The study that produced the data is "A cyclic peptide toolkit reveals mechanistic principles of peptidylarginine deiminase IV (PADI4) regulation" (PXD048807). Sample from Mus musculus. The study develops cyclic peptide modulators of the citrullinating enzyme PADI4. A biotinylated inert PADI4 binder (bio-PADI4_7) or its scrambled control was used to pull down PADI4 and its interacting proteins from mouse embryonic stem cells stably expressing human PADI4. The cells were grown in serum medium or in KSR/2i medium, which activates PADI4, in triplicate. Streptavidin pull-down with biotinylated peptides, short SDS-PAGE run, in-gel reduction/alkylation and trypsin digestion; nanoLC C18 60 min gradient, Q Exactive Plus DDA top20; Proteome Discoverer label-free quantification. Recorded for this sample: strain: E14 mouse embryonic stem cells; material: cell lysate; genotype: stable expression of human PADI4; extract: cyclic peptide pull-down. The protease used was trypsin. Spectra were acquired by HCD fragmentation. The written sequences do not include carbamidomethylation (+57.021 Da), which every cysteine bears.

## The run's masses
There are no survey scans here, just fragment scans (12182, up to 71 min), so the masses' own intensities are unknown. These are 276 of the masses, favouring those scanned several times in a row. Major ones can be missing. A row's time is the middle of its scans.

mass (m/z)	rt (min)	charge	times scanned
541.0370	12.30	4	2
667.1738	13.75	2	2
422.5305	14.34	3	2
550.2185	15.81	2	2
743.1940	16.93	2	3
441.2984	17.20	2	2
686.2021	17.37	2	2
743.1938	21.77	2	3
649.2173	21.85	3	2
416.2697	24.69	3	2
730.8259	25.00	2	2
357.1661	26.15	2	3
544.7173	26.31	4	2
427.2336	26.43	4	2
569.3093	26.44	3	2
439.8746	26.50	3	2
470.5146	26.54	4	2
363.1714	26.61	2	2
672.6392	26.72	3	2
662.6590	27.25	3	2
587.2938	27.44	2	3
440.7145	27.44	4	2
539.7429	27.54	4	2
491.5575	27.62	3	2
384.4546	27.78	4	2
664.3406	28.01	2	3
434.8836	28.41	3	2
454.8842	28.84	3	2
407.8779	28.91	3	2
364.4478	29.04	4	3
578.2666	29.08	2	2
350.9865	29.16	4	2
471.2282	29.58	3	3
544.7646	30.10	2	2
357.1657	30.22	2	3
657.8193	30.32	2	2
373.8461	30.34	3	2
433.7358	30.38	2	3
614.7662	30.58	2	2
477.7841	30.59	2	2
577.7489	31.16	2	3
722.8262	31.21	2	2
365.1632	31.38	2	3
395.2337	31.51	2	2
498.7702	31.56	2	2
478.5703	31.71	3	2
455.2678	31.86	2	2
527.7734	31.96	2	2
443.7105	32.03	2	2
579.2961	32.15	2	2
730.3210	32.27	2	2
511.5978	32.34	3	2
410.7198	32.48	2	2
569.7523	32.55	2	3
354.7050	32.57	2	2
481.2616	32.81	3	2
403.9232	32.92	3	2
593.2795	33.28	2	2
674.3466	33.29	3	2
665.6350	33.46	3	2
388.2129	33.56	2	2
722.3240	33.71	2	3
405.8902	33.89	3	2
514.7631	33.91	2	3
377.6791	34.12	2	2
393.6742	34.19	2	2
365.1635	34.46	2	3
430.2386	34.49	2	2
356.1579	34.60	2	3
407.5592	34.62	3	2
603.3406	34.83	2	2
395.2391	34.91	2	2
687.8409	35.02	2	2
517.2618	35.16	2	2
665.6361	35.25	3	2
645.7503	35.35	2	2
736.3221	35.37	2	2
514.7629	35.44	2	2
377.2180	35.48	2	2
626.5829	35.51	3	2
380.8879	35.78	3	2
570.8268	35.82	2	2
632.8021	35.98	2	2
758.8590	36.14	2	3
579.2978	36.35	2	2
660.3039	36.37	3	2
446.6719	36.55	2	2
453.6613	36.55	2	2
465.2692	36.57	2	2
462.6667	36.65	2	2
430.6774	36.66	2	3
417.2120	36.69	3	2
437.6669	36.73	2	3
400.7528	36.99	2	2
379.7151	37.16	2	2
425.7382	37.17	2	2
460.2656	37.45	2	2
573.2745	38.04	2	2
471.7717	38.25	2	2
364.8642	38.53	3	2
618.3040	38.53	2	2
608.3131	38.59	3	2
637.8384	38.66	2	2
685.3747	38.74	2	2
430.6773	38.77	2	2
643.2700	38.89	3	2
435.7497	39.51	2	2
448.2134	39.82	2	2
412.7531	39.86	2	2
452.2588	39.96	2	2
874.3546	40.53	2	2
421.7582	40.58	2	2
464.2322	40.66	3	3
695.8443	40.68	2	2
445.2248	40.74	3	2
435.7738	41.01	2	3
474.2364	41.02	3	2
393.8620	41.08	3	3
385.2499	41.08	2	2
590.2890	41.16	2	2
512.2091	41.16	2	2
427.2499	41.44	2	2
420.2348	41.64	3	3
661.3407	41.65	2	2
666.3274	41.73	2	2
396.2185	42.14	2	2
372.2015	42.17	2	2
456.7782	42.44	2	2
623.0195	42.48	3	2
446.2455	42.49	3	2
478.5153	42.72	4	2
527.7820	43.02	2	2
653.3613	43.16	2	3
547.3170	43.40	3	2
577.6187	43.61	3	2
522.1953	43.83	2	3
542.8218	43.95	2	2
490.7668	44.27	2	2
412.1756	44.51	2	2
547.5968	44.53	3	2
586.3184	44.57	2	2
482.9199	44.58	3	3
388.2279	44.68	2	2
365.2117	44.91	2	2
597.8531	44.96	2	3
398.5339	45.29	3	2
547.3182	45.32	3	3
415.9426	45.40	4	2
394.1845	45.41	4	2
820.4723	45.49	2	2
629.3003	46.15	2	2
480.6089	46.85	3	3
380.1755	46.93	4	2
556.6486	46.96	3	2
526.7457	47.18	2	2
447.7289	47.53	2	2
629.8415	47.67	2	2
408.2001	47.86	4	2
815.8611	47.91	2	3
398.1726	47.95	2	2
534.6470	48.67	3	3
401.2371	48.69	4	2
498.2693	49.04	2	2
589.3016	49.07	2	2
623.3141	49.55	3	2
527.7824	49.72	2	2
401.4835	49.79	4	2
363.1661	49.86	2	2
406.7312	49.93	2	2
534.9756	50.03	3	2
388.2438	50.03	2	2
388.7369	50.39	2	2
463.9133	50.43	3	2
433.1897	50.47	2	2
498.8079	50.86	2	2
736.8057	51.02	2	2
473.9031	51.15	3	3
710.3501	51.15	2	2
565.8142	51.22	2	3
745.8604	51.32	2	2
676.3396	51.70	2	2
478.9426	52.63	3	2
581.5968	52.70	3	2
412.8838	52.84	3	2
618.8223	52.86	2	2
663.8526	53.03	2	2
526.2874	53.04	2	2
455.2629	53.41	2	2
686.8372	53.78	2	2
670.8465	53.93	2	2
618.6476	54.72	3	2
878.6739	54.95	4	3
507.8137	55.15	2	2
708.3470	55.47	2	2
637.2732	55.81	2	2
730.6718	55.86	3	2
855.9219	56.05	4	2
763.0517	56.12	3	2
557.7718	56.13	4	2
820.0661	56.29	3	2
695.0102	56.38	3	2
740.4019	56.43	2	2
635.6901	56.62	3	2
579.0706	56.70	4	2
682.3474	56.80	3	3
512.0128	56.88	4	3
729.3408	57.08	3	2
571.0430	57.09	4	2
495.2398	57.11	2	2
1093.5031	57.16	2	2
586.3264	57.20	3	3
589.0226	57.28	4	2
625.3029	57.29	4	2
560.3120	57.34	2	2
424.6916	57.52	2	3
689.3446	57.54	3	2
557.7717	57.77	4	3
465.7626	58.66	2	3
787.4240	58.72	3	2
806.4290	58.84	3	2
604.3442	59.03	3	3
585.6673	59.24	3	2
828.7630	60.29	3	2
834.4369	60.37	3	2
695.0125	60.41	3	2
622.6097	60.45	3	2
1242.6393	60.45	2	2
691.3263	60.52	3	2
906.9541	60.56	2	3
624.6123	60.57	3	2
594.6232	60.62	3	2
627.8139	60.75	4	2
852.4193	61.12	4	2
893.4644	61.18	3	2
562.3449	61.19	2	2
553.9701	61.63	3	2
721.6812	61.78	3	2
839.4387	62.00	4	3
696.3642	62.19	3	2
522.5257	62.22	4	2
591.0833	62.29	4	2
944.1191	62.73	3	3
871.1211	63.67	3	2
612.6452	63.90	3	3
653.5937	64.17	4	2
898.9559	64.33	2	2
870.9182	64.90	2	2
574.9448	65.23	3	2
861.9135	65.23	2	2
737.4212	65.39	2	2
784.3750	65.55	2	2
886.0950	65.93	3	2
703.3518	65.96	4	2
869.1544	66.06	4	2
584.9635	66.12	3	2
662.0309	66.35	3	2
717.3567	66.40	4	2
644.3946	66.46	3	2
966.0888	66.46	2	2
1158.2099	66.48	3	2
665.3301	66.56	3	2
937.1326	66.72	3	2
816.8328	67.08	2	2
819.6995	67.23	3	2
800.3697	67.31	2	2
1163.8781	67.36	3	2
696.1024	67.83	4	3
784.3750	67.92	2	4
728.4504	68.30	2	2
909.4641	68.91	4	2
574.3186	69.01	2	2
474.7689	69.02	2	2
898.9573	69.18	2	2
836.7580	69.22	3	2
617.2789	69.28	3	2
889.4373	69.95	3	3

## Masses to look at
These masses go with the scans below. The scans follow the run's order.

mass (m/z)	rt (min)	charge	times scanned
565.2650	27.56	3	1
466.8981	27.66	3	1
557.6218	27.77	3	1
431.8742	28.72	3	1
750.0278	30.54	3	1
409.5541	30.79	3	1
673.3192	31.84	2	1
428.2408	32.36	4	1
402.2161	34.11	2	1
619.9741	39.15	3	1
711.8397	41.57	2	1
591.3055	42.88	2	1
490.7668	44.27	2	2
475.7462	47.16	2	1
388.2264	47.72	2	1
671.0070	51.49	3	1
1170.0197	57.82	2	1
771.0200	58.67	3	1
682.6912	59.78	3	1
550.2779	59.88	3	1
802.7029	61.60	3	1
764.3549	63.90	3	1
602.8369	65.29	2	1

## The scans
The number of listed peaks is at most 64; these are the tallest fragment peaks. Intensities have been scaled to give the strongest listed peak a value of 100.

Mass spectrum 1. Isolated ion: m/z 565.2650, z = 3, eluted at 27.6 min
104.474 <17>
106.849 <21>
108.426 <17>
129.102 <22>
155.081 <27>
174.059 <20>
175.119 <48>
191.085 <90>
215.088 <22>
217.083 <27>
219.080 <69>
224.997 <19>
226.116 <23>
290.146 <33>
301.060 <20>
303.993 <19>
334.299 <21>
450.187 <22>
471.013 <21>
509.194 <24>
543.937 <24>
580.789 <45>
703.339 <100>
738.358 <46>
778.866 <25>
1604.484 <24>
First choice: M(ox)ASEVTNNKGNLEDR [0.90]
Fragment assignments:
ion	m/z
y(6)	703.339
a(2)	191.085
b(2)	219.080
y(1)	175.119
y(13)^2+	738.358
y(10)^2+	580.789
y(2)	290.146
internal SE	217.083
b(2)-CH4SO	155.081

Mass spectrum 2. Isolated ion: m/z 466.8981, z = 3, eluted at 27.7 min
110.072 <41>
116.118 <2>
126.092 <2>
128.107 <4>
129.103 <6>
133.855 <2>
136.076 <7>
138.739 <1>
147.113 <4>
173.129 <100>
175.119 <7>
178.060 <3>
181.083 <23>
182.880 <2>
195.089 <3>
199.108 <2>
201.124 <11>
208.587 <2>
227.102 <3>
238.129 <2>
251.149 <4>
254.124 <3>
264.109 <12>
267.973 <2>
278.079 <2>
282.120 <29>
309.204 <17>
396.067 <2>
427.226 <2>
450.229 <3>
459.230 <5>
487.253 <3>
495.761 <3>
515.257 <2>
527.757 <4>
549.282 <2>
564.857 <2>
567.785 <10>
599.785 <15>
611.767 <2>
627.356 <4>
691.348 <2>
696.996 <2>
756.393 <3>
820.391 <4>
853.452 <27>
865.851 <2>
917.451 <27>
First choice: SLSGHPEAAQM(ox)VR [0.99]
Fragment assignments:
ion	m/z
a(2)	173.129
immonium H	110.072
internal SGH	282.120
y(8)	917.451
y(8)-CH4SO	853.452
y(11)^2+	599.785
internal SGH-H2O	264.109
b(2)	201.124
y(11)-CH4SO^2+	567.785
y(1)	175.119
y(8)^2+	459.230
y(6)-CH4SO	627.356
y(7)	820.391
y(9)^2+	527.757
internal GH	195.089
y(9)-CH4SO^2+	495.761
y(8)-H2O^2+	450.229
internal PE	227.102
y(6)	691.348
y(4)	549.282
internal PE-CO	199.108

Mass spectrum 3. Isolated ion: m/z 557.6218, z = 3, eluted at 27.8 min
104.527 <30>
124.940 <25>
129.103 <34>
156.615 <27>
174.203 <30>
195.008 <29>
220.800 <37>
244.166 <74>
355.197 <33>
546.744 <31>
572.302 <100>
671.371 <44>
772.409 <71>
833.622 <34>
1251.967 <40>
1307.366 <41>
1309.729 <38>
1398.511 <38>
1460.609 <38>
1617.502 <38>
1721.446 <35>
First choice: QANKADAAQTVAEQPK at M+1 [0.90]
Fragment assignments:
ion	m/z
y(5)	572.302
y(2)	244.166
y(7)	772.409
y(6)	671.371
y(1)-H2O	129.103
y(3)-NH3	355.197

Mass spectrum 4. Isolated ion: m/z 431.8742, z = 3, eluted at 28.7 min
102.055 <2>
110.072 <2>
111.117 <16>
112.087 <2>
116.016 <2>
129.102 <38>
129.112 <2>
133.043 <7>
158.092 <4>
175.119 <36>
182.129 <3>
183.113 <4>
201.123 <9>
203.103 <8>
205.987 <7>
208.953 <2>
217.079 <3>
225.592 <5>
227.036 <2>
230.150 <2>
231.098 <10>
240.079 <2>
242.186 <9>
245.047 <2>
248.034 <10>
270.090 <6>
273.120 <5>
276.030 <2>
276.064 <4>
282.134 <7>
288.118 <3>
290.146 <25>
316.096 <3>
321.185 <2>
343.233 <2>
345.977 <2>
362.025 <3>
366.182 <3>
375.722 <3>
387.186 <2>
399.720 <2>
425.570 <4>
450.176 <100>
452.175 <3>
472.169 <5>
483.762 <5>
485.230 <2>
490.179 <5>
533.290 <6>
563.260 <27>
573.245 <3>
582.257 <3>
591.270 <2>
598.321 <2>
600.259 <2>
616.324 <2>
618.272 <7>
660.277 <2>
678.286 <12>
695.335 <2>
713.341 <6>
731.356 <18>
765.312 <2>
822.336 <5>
First choice: LKTEGSDLCDR [0.95]
Fragment assignments:
ion	m/z
y(3)	450.176
y(1)	175.119
y(4)	563.260
y(2)	290.146
b(7)	731.356
y(5)	678.286
internal TE	231.098
b(2)	242.186
internal TE-CO	203.103
immonium C(cam)	133.043
y(4)^2+	282.134
b(7)-H2O	713.341
y(3)^2+	225.592
y(7)	822.336
y(2)-NH3	273.120
internal CD	276.064
y(1)-NH3	158.092
y(3)-NH3^2+	217.079
y(10)-NH3^2+	582.257
internal TEG	288.118
b(7)^2+	366.182
b(3)	343.233
y(5)-H2O	660.277
immonium E	102.055
y(6)	765.312
b(6)-H2O	598.321
immonium R	129.112
immonium R-NH3	112.087
internal KT	230.150
b(6)	616.324

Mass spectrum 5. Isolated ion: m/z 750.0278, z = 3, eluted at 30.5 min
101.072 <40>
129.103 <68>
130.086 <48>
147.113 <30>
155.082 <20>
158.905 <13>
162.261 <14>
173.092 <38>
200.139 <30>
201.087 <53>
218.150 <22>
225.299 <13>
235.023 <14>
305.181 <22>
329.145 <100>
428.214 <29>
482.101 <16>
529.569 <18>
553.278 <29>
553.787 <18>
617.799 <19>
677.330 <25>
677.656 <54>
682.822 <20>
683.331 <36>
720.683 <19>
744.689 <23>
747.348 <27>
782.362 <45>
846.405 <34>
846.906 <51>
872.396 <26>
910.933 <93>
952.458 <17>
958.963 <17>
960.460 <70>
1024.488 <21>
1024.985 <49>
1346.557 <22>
First choice: AEQVEKAEEENRSENSLSAK [0.99]
Fragment assignments:
ion	m/z
b(3)	329.145
y(16)^2+	910.933
y(17)^2+	960.460
y(1)-H2O	129.103
b(2)	201.087
y(15)^2+ M+1	846.906
y(18)^2+ M+1	1024.985
y(1)-NH3	130.086
y(14)^2+	782.362
immonium Q	101.072
a(2)	173.092
y(18)^3+	683.331
y(15)^2+	846.405
y(2)-H2O	200.139
y(1)	147.113
b(4)	428.214
y(10)^2+	553.278
b(15)^2+	872.396
y(3)	305.181
y(2)	218.150
y(18)^2+	1024.488
y(11)^2+	617.799

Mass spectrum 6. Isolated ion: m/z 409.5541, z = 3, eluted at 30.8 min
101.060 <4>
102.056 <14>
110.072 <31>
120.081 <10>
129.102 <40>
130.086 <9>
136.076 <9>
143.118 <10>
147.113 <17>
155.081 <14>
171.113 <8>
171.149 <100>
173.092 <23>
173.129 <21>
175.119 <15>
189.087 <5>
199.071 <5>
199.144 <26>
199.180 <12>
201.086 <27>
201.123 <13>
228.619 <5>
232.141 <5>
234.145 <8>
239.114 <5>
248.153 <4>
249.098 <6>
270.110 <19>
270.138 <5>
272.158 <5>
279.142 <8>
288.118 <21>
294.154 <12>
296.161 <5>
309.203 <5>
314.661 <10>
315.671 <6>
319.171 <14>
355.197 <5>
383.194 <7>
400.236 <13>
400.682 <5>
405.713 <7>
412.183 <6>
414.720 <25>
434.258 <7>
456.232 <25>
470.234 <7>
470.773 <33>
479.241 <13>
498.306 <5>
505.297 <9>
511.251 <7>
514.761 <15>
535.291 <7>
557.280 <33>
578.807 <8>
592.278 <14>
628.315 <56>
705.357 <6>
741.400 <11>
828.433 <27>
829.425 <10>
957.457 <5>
First choice: VVAESLATHSGR [0.99]
Fragment assignments:
ion	m/z
a(2)	171.149
y(6)	628.315
y(5)	557.280
immonium H	110.072
internal AE	201.086
y(8)	828.433
b(2)	199.144
y(8)^2+	414.720
y(4)	456.232
internal AT	173.092
internal SL-CO	173.129
internal AES	288.118
internal AES-H2O	270.110
y(10)^2+	514.761
y(1)	175.119
y(3)	319.171
immonium E	102.056
internal AT-H2O	155.081
y(9)^2+	479.241
internal SL	201.123
y(7)	741.400
y(6)^2+	314.661
internal VA-CO	143.118
internal VA	171.113
y(5)^2+	279.142
y(8)-H2O^2+	405.713
y(9)-H2O^2+	470.234
y(2)	232.141
internal TH	239.114
y(4)^2+	228.619
internal SLA	272.158
y(5)-H2O^2+	270.138

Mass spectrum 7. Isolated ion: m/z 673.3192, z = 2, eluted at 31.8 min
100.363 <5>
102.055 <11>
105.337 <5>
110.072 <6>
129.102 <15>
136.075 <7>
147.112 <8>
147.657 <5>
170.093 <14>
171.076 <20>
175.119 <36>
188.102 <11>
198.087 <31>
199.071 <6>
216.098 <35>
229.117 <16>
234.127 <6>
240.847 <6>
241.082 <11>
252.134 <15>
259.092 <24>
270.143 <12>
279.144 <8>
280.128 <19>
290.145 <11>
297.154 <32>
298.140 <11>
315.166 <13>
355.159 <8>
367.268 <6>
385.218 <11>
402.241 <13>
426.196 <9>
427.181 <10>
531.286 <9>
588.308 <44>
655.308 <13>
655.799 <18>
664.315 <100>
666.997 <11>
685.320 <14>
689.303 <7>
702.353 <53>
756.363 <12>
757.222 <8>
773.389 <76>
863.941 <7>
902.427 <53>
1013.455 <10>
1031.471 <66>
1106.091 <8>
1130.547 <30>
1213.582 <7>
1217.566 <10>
First choice: QSVEEANGENLR [0.99]
Fragment assignments:
ion	m/z
parent-H2O^2+	664.315
y(7)	773.389
y(9)	1031.471
y(8)	902.427
y(6)	702.353
y(5)	588.308
y(1)	175.119
b(2)	216.098
b(3)-H2O	297.154
b(2)-H2O	198.087
y(10)	1130.547
internal EE	259.092
internal VE	229.117
y(6)-NH3	685.320
y(3)	402.241
b(3)	315.166
y(7)-NH3	756.363
a(2)	188.102
y(3)-NH3	385.218
b(3)-NH3	298.140
internal EE-H2O	241.082
immonium E	102.055
y(9)-H2O	1013.455
b(4)-NH3	427.181
y(11)	1217.566
y(4)	531.286
b(4)-H2O	426.196
b(2)-NH3	199.071

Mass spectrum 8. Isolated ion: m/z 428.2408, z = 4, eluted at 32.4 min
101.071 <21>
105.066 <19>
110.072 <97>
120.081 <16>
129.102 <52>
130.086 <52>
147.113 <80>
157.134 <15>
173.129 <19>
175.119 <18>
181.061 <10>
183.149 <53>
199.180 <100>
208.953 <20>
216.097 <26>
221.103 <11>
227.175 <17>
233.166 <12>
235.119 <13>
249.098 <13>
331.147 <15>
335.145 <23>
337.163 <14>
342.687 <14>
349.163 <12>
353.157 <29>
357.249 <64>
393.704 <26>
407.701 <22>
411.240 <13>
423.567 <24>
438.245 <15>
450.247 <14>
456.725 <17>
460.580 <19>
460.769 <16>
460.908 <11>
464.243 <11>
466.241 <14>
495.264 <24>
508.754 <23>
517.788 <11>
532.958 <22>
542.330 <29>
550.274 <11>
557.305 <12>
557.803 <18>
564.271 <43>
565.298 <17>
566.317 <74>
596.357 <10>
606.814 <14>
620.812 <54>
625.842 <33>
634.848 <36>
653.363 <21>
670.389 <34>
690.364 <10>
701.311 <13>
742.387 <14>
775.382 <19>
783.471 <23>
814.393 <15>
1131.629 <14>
First choice: ILSQHPNHLQGQPIK [0.99]
Fragment assignments:
ion	m/z
a(2)	199.180
immonium H	110.072
y(1)	147.113
y(10)^2+	566.317
y(3)	357.249
y(1)-NH3	130.086
y(1)-H2O	129.102
y(11)^2+	634.848
y(6)	670.389
internal SQH	353.157
y(5)	542.330
internal SQ	216.097
y(13)^3+	495.264
y(11)^3+	423.567
internal SQH-H2O	335.145
y(7)	783.471
y(14)^3+	532.958
y(6)-NH3	653.363
immonium Q	101.071
y(10)-NH3^2+	557.803
b(2)	227.175
y(8)^2+	460.769
y(10)	1131.629
y(13)^2+	742.387
internal LSQH	466.241
internal HP	235.119
internal HPN	349.163
b(8)^2+	464.243
y(9)^2+	517.788
y(12)-NH3^2+	690.364

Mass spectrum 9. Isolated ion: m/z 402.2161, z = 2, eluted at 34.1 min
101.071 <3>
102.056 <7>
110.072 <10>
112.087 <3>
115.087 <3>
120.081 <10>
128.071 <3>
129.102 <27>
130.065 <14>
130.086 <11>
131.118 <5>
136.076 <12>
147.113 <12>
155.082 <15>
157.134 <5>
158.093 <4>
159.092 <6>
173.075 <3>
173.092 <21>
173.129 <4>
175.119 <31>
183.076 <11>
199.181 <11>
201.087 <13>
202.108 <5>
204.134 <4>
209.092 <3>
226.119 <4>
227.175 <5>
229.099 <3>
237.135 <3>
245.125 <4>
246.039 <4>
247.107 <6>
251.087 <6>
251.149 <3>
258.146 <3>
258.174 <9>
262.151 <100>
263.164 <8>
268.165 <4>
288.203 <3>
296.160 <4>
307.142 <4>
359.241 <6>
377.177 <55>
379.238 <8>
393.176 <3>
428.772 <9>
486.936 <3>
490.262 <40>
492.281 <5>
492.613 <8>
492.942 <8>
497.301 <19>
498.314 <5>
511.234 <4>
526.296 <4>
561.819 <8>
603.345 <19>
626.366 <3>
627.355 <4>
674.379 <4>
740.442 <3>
First choice: EALLDSR [0.99]
Fragment assignments:
ion	m/z
y(2)	262.151
y(3)	377.177
y(4)	490.262
y(1)	175.119
a(2)	173.092
y(5)	603.345
b(2)	201.087
internal LL-CO	199.181
b(2)-H2O	183.076
a(1)	102.056
internal LL	227.175
y(1)-NH3	158.093
y(2)-NH3	245.125
b(3)-H2O	296.160
y(6)	674.379
immonium R-NH3	112.087

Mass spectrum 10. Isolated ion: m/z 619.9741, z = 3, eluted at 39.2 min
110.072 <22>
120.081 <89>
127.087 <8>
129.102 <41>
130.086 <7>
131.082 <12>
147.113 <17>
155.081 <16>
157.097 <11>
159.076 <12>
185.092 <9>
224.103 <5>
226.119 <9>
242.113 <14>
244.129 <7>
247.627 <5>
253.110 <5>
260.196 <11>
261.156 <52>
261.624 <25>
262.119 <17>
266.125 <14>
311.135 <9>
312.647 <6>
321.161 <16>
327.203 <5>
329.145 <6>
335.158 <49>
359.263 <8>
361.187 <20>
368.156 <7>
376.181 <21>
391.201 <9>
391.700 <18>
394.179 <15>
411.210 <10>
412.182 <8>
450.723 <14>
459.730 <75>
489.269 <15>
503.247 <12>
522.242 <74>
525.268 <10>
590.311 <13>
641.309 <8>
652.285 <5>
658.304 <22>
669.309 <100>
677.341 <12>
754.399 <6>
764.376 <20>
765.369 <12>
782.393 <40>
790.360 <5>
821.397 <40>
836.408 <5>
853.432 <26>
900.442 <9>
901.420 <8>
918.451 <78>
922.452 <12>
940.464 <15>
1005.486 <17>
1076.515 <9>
First choice: HQQQFLASPGSSTIDNK [0.99]
Fragment assignments:
ion	m/z
b(5)	669.309
immonium F	120.081
y(9)	918.451
y(9)^2+	459.730
b(4)	522.242
y(2)	261.156
b(5)^2+	335.158
y(1)-H2O	129.102
b(6)	782.393
y(8)	821.397
b(7)	853.432
b(4)^2+	261.624
immonium H	110.072
y(3)	376.181
y(7)	764.376
b(6)^2+	391.700
y(1)	147.113
y(10)	1005.486
internal PG	155.081
b(8)	940.464
b(3)	394.179
y(4)	489.269
b(2)	266.125
y(9)-H2O^2+	450.723
internal SPG	242.113
y(5)	590.311
internal AS	159.076
y(10)^2+	503.247
b(8)-H2O	922.452
y(6)	677.341
y(2)^2+	131.082
b(6)-NH3	765.369
internal SP-CO	157.097
y(9)-H2O	900.442
internal SP	185.092
y(11)	1076.515
y(9)-NH3	901.420
internal PG-CO	127.087
y(2)-NH3	244.129
y(1)-NH3	130.086
a(6)	754.399
internal SPGS	329.145
internal SPG-H2O	224.103
b(5)-NH3	652.285
b(7)-NH3	836.408
b(4)-NH3^2+	253.110

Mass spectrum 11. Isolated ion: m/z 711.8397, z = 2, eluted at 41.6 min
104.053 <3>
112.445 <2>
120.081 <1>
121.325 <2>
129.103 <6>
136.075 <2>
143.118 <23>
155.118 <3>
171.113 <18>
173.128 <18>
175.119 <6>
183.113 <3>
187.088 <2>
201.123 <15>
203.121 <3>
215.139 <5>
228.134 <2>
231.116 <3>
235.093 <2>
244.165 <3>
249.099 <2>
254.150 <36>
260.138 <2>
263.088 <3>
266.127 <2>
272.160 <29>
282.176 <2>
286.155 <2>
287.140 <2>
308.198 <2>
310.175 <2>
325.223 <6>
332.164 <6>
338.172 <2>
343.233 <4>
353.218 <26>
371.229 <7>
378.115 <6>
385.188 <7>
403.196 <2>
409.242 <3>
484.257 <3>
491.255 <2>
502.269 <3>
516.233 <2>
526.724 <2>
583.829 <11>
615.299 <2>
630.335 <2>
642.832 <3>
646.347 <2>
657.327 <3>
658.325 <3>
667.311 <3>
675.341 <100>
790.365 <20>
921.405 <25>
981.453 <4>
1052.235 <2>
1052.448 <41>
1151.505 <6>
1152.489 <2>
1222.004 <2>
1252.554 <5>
First choice: AVTVMMDPSSTQR [0.99]
Fragment assignments:
ion	m/z
y(6)	675.341
y(9)	1052.448
b(3)-H2O	254.150
b(3)	272.160
b(4)-H2O	353.218
y(8)	921.405
a(2)	143.118
y(7)	790.365
b(2)	171.113
internal VT-CO	173.128
internal VT	201.123
b(4)	371.229
y(1)	175.119
y(10)	1151.505
internal MMD	378.115
internal TVM	332.164
y(11)	1252.554
a(4)	343.233
internal VM-CO	203.121
b(5)-H2O	484.257
internal VT-H2O	183.113
b(5)	502.269
internal MM	263.088
y(6)-H2O	657.327
y(12)-H2O^2+	667.311
a(3)	244.165
internal VM	231.116
immonium M	104.053
internal MM-CO	235.093
b(6)-H2O	615.299
y(2)-NH3	286.155
y(9)^2+	526.724
y(6)^2+	338.172
y(4)	491.255

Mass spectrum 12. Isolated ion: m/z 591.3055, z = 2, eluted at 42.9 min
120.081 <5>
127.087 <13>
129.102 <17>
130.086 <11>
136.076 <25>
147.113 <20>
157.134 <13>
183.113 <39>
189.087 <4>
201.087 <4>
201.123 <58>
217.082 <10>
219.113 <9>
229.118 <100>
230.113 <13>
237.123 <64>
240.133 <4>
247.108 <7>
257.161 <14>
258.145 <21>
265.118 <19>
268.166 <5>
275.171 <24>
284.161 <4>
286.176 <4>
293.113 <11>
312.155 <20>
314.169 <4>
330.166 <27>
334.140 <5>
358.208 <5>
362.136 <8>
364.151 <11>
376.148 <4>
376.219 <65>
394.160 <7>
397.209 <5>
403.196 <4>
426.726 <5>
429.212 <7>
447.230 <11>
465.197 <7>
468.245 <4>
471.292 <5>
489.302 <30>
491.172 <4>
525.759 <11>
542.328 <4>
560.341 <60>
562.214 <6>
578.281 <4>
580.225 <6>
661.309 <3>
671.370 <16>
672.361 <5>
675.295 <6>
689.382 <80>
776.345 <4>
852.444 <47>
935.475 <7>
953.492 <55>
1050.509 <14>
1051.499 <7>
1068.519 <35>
First choice: LDTYEALTQK [0.99]
Fragment assignments:
ion	m/z
b(2)	229.118
y(6)	689.382
y(3)	376.219
internal TY-CO	237.123
y(5)	560.341
a(2)	201.123
y(8)	953.492
y(7)	852.444
y(9)	1068.519
y(4)	489.302
b(3)	330.166
immonium Y	136.076
y(2)	275.171
y(2)-NH3	258.145
b(3)-H2O	312.155
y(1)	147.113
internal TY	265.118
y(1)-H2O	129.102
y(6)-H2O	671.370
y(9)-H2O	1050.509
y(2)-H2O	257.161
internal TQ	230.113
y(9)-H2O^2+	525.759
internal YEA	364.151
internal YE	293.113
y(1)-NH3	130.086
internal DT	217.082
internal TYE	394.160
internal TY-H2O	247.108
y(8)-H2O	935.475
y(9)-NH3	1051.499
internal TYEA	465.197
b(6)-H2O	675.295
y(4)-H2O	471.292
y(6)-NH3	672.361
y(3)-H2O	358.208
internal ALT-H2O	268.166
y(7)^2+	426.726
y(5)-H2O	542.328
internal EAL	314.169
y(8)-H2O^2+	468.245
internal DT-CO	189.087
internal TYE-H2O	376.148
internal EA	201.087
internal ALT	286.176

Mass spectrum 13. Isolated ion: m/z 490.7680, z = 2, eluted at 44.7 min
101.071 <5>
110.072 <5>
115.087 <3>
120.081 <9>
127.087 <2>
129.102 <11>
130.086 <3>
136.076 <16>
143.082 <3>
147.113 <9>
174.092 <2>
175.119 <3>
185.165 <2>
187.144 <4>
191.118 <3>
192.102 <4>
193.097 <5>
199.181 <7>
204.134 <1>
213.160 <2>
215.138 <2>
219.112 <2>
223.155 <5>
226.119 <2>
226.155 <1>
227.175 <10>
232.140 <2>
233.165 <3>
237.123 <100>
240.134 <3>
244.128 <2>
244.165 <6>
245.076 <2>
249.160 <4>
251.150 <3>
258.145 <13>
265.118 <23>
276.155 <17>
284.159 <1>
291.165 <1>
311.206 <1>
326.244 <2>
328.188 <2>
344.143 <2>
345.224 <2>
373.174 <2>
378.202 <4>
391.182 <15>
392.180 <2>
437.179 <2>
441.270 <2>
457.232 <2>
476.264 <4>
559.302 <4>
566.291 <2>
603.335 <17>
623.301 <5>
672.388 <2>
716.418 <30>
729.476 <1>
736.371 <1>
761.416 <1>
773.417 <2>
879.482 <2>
First choice: TYLLVDEK [0.99]
Fragment assignments:
ion	m/z
a(2)	237.123
y(6)	716.418
b(2)	265.118
y(2)	276.155
y(5)	603.335
immonium Y	136.076
y(3)	391.182
y(2)-H2O	258.145
y(1)-H2O	129.102
internal LL	227.175
y(1)	147.113
internal LL-CO	199.181
b(3)	378.202
y(1)-NH3	130.086
internal LVD	328.188
y(7)	879.482
internal LV-CO	185.165
internal LVDE	457.232
y(3)-H2O	373.174
internal DE	245.076
internal LLVD	441.270
internal VDE	344.143
internal LLV	326.244
internal LV	213.160

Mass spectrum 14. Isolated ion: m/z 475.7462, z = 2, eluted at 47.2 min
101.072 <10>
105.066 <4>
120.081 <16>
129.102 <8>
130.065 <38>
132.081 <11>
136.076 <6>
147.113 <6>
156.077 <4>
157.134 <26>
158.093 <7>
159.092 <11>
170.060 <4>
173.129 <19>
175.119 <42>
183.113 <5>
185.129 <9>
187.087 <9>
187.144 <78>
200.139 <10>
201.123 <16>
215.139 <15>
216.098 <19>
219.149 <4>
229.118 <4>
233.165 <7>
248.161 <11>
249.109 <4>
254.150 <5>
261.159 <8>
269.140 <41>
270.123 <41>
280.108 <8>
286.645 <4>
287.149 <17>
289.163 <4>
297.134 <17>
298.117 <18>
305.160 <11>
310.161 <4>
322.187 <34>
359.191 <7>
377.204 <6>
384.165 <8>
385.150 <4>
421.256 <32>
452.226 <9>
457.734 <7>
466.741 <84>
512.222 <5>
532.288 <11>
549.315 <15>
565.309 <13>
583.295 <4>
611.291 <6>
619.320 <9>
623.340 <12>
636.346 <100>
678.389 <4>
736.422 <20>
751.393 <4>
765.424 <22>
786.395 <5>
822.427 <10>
First choice: QWSQVFR [0.99]
Fragment assignments:
ion	m/z
y(5)	636.346
parent-H2O^2+	466.741
y(1)	175.119
y(2)	322.187
y(3)	421.256
internal SQ	216.098
b(2)-NH3	298.117
a(2)	287.149
b(2)-H2O	297.134
immonium F	120.081
y(4)	549.315
immonium W	159.092
y(2)-NH3	305.160
y(4)-NH3	532.288
a(1)	101.072
y(6)	822.427
y(5)-NH3	619.320
b(3)-H2O	384.165
y(1)-NH3	158.093
b(5)-H2O	611.291
b(4)-H2O	512.222
y(5)-NH3^2+	310.161
b(3)-NH3	385.150

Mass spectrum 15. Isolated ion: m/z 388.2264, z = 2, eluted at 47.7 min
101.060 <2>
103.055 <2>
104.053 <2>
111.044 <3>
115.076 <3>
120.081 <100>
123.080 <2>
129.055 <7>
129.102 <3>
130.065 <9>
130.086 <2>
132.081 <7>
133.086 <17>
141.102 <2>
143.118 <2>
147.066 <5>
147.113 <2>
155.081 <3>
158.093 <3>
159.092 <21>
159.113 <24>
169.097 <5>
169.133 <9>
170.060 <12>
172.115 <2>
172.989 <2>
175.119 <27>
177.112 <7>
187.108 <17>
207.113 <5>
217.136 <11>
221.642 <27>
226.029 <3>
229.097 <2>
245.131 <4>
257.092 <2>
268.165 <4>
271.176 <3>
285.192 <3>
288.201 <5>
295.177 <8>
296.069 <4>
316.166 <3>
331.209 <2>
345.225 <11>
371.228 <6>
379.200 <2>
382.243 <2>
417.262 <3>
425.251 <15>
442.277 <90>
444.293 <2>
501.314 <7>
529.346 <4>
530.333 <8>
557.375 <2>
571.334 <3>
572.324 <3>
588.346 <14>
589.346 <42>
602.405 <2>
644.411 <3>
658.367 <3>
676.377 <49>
First choice: VSFPGLR [0.99]
Fragment assignments:
ion	m/z
immonium F	120.081
y(4)	442.277
y(6)	676.377
y(5)	589.346
y(4)^2+	221.642
y(1)	175.119
a(2)	159.113
b(2)	187.108
y(4)-NH3	425.251
y(3)	345.225
y(5)^2+	295.177
b(2)-H2O	169.097
y(2)	288.201
internal FP	245.131
internal PGL	268.165
y(1)-NH3	158.093
y(6)-H2O	658.367
internal PG	155.081
y(5)-NH3	572.324
b(3)-H2O	316.166
y(2)-NH3	271.176

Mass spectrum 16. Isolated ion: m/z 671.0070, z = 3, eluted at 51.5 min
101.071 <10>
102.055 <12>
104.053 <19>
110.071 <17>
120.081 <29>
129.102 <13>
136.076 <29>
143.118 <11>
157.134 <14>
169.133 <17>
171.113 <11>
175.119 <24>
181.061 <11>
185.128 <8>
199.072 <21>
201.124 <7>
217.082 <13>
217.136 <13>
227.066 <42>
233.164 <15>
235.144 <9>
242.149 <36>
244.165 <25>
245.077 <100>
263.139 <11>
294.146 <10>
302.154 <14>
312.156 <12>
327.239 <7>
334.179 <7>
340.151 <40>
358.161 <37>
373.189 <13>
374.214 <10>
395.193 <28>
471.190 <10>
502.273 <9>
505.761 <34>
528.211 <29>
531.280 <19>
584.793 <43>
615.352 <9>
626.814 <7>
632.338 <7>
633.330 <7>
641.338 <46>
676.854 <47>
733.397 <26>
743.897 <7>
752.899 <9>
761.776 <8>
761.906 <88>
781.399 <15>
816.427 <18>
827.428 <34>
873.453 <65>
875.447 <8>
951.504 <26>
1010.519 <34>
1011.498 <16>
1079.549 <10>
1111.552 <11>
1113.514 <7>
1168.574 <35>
First choice: EDLMGLAIGTHGSNIQQAR [0.99]
Fragment assignments:
ion	m/z
b(2)	245.077
y(15)^2+	761.906
y(8)	873.453
y(13)^2+	676.854
y(12)^2+	641.338
y(11)^2+	584.793
b(2)-H2O	227.066
b(3)-H2O	340.151
b(3)	358.161
internal IQ	242.149
y(11)	1168.574
y(9)	1010.519
y(16)^2+	827.428
y(9)^2+	505.761
b(5)-H2O	528.211
y(14)^2+	733.397
y(1)	175.119
immonium M	104.053
y(7)	816.427
immonium H	110.071
internal LMG	302.154
internal LA-CO	157.134
internal MGLA	373.189
a(2)	217.082
a(1)	102.055
internal GL-CO	143.118
internal GL	171.113
y(10)	1111.552
y(3)	374.214
b(4)-H2O	471.190
immonium Q	101.071
y(15)-H2O^2+	752.899
y(4)	502.273
y(5)	615.352
y(17)-NH3^2+	875.447
internal LA	185.128
y(12)-H2O^2+	632.338

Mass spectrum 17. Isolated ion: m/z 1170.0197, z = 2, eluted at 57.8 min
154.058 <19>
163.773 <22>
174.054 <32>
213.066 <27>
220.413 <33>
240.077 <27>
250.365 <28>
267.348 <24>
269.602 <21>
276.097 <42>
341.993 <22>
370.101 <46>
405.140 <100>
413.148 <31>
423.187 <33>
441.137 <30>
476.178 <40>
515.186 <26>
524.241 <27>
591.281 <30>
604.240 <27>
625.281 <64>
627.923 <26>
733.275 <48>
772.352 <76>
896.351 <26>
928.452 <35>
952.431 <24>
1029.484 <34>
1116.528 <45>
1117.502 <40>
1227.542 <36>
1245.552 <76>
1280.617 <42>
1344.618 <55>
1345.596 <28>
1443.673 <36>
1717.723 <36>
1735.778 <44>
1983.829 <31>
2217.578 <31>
First choice: W(diox)GEAGAEYVVESTGVFTTM(ox)EK [0.85]
Fragment assignments:
ion	m/z
b(3)	405.140
y(6)	772.352
y(11)	1245.552
y(5)	625.281
y(12)	1344.618
b(7)	733.275
y(10)	1116.528
y(15)	1735.778
b(2)	276.097
b(4)	476.178
y(11)-H2O	1227.542
y(8)	928.452
y(9)	1029.484
y(3)	423.187
b(6)	604.240
y(4)	524.241
b(5)-H2O	515.186
b(8)	896.351

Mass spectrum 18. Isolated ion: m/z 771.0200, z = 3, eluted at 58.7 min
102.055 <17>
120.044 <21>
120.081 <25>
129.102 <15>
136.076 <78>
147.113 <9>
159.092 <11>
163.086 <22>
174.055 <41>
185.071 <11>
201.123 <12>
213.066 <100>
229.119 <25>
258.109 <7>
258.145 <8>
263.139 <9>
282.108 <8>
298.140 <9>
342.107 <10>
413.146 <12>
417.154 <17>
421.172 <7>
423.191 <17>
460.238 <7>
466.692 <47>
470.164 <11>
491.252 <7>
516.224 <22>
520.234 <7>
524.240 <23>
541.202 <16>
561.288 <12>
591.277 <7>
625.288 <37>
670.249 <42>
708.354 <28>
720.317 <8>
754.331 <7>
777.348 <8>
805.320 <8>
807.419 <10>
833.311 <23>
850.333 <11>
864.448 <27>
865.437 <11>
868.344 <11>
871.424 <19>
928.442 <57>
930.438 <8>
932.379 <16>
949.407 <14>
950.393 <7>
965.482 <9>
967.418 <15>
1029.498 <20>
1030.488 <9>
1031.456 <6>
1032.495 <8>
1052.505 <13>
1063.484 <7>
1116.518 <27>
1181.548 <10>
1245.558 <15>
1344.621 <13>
Compared with scan 17, the neutral mass is about 27.99 Da lighter. Shared peaks include scan 17's y(3), y(4), y(5), y(8), y(9), y(10), y(11) and y(12). Shifted by that mass: that scan's b(8) to 868.344.
First choice: W(kyn)GEAGAEYVVESTGVFTTM(ox)EK [0.85]
Fragment assignments:
ion	m/z
immonium Y	136.076
y(8)	928.442
y(5)	625.288
y(6)-CH4SO	708.354
y(10)	1116.518
y(8)-CH4SO	864.448
immonium F	120.081
y(4)	524.240
a(1)	163.086
y(9)	1029.498
y(7)	871.424
y(3)	423.191
immonium E	102.055
y(1)-H2O	129.102
y(11)	1245.558
b(9)	967.418
b(9)-H2O	949.407
y(12)	1344.621
y(5)-CH4SO	561.288
b(8)	868.344
immonium W	159.092
b(8)-H2O	850.333
y(1)	147.113
y(2)-H2O	258.145
y(19)^2+	1032.495
internal GAEY	421.172
internal GEA	258.109
internal EYVV	491.252
y(4)-CH4SO	460.238
y(6)-H2O	754.331

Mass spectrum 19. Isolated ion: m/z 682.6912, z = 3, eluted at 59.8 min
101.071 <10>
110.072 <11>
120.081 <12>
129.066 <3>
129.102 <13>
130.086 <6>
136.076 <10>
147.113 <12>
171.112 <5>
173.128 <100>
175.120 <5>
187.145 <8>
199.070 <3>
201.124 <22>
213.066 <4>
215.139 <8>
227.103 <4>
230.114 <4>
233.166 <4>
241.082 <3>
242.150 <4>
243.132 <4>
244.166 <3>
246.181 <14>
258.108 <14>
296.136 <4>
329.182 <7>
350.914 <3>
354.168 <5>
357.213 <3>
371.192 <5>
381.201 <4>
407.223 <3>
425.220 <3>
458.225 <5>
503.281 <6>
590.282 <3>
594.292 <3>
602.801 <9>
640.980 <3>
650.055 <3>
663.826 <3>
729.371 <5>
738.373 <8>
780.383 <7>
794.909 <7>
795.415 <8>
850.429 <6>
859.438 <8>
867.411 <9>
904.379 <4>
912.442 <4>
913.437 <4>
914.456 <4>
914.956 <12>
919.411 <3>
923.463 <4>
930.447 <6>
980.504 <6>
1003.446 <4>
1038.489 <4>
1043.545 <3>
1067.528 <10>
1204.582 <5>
First choice: SLQELLSAHSLSSW(kyn)GAEVK [0.85]
Fragment assignments:
ion	m/z
a(2)	173.128
b(2)	201.124
y(2)	246.181
internal QE	258.108
y(1)-H2O	129.102
y(17)-NH3^2+	914.956
y(1)	147.113
immonium H	110.072
immonium Q	101.071
y(10)	1067.528
y(8)	867.411
y(11)^2+	602.801
y(16)^2+	859.438
internal EL-CO	215.139
y(14)^2+	738.373
y(15)^2+ M+1	795.415
b(3)	329.182
y(7)	780.383
y(15)^2+	794.909
y(1)-NH3	130.086
y(5)	503.281
y(16)-H2O^2+	850.429
y(9)	980.504
y(14)-H2O^2+	729.371
internal LQE	371.192
y(11)	1204.582
b(4)	458.225
y(17)-H2O^2+	914.456
internal QE-CO	230.114
internal EL	243.132
internal SAH	296.136
y(17)^2+	923.463
internal LQ	242.150
y(11)-NH3^2+	594.292
internal GA	129.066
y(3)-H2O	357.213

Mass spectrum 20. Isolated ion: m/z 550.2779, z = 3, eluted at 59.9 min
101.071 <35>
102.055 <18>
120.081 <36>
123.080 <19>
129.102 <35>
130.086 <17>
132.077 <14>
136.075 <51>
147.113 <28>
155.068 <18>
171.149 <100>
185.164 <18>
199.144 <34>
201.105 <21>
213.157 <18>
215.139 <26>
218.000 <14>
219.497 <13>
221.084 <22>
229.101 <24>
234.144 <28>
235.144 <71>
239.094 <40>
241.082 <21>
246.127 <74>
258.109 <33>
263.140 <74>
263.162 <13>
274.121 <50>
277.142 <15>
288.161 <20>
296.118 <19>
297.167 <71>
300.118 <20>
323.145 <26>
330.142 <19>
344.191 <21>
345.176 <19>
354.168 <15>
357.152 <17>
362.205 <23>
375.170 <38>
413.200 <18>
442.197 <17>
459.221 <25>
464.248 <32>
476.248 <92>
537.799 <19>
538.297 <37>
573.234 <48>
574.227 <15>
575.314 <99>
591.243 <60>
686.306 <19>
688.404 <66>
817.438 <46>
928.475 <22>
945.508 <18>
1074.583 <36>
First choice: CITDTLQELVNQSK [0.99]
Fragment assignments:
ion	m/z
y(5)	575.314
y(4)	476.248
a(2)	246.127
y(6)	688.404
b(5)	591.243
b(2)	274.121
b(5)-H2O	573.234
y(7)	817.438
b(3)	375.170
y(1)-H2O	129.102
immonium Q	101.071
internal QE	258.109
y(8)-H2O^2+	464.248
y(2)	234.144
y(1)	147.113
internal IT	215.139
y(4)-NH3	459.221
y(3)	362.205
y(8)-NH3	928.475
y(3)-H2O	344.191
y(5)^2+	288.161
y(3)-NH3	345.176
b(6)-H2O	686.306
internal NQS	330.142
immonium E	102.055
y(8)	945.508
y(1)-NH3	130.086
b(3)-H2O	357.152

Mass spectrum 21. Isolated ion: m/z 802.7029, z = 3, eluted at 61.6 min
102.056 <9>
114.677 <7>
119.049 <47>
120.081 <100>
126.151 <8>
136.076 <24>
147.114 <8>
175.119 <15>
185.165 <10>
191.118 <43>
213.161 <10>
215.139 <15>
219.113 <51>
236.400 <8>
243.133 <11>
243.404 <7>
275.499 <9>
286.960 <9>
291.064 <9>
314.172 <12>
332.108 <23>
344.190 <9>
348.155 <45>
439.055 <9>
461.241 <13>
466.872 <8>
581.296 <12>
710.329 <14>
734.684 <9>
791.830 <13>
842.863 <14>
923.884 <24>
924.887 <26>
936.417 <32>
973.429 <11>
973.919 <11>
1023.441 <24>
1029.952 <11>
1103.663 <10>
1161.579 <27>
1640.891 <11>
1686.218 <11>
First choice: FAELVYTGFW(diox)HSPECEFVR [0.85]
Fragment assignments:
ion	m/z
immonium F	120.081
b(2)	219.113
b(3)	348.155
a(2)	191.118
y(7)	936.417
y(8)	1023.441
y(14)^2+	923.884
immonium Y	136.076
y(1)	175.119
internal EL-CO	215.139
y(5)	710.329
b(4)	461.241
y(12)^2+	791.830
internal AEL	314.172
internal EL	243.133
y(15)^2+	973.429
y(16)^2+	1029.952
internal LV-CO	185.165
internal LV	213.161
immonium E	102.056

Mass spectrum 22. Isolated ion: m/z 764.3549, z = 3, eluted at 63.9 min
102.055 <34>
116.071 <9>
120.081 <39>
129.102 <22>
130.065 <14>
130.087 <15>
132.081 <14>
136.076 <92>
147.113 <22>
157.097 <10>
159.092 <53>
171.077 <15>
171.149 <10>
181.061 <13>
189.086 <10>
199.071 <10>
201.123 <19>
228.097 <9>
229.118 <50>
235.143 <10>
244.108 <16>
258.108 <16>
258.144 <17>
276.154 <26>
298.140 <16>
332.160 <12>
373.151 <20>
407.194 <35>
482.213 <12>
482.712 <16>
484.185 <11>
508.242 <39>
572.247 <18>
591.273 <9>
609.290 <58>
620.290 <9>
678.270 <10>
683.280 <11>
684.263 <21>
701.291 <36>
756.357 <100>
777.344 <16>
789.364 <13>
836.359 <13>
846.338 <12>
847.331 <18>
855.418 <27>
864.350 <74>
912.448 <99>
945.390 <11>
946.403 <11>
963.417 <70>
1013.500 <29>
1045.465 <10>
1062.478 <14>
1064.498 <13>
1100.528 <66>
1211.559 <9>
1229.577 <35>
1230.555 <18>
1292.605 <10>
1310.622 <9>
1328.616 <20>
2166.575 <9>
First choice: WGEAGAEYVVESTGVFTTMEK [0.99]
Fragment assignments:
ion	m/z
y(6)	756.357
y(8)	912.448
immonium Y	136.076
b(8)	864.350
b(9)	963.417
y(10)	1100.528
y(5)	609.290
immonium W	159.092
internal VE	229.118
immonium F	120.081
y(4)	508.242
b(7)	701.291
y(11)	1229.577
y(3)	407.194
immonium E	102.055
y(9)	1013.500
y(7)	855.418
y(2)	276.154
y(1)-H2O	129.102
y(1)	147.113
b(3)	373.151
internal VE-CO	201.123
b(6)	572.247
y(2)-H2O	258.144
internal GEA	258.108
b(2)	244.108
internal ST-H2O	171.077
y(1)-NH3	130.087
b(10)	1062.478
a(8)	836.359
b(8)-H2O	846.338
b(7)-H2O	683.280
internal GV	157.097
internal ST	189.086
y(12)-H2O	1310.622
y(11)-H2O	1211.559
y(5)-H2O	591.273

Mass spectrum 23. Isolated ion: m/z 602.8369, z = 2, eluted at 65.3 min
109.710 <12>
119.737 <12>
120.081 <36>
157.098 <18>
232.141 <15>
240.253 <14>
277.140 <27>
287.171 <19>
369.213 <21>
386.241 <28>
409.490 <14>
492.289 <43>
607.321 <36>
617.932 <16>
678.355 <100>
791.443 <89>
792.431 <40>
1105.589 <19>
First choice: VGSGLLADFLGR [0.99]
Fragment assignments:
ion	m/z
y(6)	678.355
y(7)	791.443
y(4)	492.289
immonium F	120.081
y(5)	607.321
b(2)	157.098
y(2)	232.141

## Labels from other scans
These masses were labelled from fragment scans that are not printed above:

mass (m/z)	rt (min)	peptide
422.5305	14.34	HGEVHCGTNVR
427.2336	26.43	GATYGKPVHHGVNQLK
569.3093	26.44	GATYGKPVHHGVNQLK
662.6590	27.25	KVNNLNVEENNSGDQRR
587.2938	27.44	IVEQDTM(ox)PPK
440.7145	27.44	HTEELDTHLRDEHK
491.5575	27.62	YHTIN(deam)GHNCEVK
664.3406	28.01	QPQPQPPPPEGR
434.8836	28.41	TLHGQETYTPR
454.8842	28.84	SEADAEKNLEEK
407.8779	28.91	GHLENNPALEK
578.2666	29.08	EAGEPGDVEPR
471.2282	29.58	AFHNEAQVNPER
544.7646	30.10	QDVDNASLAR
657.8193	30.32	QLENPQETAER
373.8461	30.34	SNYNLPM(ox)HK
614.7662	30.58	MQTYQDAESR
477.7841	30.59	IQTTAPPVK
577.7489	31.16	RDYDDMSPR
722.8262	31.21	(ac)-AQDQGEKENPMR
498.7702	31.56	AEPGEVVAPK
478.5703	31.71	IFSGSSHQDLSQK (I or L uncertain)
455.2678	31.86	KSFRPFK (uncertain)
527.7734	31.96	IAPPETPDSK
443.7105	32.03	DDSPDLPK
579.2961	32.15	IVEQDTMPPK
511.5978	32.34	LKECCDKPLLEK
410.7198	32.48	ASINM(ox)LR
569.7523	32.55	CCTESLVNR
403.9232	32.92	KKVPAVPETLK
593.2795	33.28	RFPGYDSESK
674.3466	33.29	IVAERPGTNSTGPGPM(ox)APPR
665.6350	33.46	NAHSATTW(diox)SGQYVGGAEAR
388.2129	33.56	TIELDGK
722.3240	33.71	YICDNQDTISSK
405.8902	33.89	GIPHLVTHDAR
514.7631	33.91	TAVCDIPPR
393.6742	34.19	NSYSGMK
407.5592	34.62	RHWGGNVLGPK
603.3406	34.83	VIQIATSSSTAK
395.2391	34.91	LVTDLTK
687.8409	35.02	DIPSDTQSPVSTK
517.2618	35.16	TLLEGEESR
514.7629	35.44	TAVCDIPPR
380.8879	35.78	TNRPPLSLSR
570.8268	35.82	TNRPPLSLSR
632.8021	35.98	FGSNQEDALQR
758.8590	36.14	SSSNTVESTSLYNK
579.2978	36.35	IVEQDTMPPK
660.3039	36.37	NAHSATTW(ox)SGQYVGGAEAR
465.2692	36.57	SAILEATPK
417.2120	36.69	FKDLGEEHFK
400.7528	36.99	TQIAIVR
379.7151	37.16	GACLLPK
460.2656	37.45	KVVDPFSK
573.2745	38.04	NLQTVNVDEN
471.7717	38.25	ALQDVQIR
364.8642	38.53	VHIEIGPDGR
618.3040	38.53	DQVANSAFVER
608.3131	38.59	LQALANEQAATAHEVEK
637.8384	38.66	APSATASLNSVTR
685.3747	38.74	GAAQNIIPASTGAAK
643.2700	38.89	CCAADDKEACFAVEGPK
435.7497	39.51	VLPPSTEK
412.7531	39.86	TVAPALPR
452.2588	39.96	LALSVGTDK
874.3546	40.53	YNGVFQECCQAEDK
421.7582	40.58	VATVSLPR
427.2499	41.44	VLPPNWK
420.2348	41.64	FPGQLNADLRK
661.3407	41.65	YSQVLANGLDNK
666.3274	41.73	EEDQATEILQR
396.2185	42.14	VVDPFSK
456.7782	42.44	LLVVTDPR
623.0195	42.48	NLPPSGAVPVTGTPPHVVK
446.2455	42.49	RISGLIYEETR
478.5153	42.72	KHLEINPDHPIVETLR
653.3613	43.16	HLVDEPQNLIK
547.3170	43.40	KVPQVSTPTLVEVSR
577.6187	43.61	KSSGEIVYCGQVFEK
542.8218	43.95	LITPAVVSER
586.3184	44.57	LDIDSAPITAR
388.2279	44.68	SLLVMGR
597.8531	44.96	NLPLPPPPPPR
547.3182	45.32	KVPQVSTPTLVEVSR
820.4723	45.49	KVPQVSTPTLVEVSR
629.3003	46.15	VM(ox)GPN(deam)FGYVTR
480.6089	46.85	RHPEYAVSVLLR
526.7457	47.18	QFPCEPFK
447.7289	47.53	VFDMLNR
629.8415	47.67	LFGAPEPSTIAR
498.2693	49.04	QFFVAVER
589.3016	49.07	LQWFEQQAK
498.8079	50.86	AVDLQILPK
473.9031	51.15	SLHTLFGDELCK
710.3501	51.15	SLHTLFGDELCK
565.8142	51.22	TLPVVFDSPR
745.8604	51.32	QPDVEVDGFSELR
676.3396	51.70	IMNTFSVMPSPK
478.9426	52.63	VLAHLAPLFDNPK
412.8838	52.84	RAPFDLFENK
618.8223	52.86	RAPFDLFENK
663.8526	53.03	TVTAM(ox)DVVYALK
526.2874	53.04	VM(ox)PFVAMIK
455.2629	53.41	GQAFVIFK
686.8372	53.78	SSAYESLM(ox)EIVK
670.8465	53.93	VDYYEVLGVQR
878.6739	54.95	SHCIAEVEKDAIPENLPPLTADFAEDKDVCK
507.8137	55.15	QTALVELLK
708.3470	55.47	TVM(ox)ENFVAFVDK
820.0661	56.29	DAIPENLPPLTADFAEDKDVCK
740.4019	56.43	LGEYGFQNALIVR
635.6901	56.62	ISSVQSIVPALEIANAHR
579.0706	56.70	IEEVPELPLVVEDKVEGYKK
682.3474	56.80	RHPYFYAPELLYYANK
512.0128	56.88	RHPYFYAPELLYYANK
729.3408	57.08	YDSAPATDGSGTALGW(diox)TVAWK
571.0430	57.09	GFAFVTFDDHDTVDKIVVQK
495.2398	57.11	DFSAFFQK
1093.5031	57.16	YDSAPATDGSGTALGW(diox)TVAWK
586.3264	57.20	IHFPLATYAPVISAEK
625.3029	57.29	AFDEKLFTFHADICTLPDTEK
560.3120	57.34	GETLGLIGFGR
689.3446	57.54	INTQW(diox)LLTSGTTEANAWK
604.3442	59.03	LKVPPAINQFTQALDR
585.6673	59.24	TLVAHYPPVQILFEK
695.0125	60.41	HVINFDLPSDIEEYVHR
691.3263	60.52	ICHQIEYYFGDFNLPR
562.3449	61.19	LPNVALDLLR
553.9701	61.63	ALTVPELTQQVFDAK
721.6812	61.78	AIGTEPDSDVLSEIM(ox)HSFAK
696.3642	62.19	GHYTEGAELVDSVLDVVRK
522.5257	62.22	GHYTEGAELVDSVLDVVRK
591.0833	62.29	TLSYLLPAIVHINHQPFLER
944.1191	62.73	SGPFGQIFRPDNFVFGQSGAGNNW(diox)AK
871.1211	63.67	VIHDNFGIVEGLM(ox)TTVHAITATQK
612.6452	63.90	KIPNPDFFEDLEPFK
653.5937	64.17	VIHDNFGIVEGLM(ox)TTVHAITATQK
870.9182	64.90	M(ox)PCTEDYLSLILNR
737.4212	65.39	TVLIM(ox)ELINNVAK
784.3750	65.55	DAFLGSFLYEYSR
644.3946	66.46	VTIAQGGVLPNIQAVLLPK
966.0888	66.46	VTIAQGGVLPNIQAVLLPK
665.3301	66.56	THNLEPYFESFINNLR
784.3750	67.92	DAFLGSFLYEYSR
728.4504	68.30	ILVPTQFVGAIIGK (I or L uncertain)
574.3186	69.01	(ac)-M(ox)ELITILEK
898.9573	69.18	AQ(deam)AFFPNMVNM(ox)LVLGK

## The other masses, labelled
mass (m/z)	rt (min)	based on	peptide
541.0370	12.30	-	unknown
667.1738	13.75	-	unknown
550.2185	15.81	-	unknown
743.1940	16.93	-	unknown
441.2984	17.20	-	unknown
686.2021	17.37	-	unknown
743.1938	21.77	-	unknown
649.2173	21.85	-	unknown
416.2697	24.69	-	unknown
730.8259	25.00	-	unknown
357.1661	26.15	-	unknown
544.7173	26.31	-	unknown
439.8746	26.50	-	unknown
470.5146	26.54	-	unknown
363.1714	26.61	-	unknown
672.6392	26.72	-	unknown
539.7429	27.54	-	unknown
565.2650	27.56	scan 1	M(ox)ASEVTNNKGNLEDR
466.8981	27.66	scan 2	SLSGHPEAAQM(ox)VR
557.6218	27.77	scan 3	QANKADAAQTVAEQPK at M+1
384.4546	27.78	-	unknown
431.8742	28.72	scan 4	LKTEGSDLCDR
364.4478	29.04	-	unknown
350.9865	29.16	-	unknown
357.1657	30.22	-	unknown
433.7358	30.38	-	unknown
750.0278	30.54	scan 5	AEQVEKAEEENRSENSLSAK
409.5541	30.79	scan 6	VVAESLATHSGR
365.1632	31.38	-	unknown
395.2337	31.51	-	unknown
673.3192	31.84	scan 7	QSVEEANGENLR
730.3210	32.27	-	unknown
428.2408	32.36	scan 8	ILSQHPNHLQGQPIK
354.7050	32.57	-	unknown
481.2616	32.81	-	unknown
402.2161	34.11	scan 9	EALLDSR
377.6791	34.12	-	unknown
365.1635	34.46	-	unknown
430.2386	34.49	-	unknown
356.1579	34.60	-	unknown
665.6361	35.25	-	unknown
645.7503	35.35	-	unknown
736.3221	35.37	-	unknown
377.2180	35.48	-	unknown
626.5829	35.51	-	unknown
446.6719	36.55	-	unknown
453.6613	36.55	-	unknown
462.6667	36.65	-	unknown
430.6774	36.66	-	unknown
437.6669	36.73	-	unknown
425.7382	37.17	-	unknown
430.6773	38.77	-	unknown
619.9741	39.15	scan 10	HQQQFLASPGSSTIDNK
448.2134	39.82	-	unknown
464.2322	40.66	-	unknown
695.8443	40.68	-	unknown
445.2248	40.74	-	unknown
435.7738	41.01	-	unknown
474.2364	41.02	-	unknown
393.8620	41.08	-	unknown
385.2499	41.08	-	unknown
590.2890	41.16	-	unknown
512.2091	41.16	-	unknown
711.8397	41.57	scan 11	AVTVMMDPSSTQR
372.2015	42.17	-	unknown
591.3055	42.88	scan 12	LDTYEALTQK
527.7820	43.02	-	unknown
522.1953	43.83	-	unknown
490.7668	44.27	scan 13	TYLLVDEK
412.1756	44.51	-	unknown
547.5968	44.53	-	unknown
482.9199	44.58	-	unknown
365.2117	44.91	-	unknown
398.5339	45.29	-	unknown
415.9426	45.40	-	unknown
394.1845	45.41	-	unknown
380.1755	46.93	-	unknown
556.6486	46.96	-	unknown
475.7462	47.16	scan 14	QWSQVFR
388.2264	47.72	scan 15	VSFPGLR
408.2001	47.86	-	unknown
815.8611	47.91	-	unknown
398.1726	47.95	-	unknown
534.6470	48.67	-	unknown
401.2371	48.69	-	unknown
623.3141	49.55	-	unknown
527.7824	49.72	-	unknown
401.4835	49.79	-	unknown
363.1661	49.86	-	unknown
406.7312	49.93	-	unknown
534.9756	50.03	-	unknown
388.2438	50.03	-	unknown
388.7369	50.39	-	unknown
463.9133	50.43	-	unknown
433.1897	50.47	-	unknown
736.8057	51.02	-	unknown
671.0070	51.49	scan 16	EDLMGLAIGTHGSNIQQAR
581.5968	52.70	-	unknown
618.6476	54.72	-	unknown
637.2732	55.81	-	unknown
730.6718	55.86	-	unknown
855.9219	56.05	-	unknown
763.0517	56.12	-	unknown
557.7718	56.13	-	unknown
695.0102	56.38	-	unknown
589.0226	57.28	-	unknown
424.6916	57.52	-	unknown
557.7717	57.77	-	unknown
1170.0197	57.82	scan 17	W(diox)GEAGAEYVVESTGVFTTM(ox)EK
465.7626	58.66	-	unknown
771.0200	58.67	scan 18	W(kyn)GEAGAEYVVESTGVFTTM(ox)EK
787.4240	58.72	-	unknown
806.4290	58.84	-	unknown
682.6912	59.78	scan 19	SLQELLSAHSLSSW(kyn)GAEVK
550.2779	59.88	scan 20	CITDTLQELVNQSK
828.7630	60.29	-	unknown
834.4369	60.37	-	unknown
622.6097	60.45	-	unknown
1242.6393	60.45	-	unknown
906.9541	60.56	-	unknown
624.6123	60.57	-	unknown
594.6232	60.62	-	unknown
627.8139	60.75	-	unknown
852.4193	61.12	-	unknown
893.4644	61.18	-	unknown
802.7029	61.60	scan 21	FAELVYTGFW(diox)HSPECEFVR
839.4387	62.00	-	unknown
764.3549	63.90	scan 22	WGEAGAEYVVESTGVFTTMEK
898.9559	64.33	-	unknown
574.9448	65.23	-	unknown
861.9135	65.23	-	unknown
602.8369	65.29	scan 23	VGSGLLADFLGR
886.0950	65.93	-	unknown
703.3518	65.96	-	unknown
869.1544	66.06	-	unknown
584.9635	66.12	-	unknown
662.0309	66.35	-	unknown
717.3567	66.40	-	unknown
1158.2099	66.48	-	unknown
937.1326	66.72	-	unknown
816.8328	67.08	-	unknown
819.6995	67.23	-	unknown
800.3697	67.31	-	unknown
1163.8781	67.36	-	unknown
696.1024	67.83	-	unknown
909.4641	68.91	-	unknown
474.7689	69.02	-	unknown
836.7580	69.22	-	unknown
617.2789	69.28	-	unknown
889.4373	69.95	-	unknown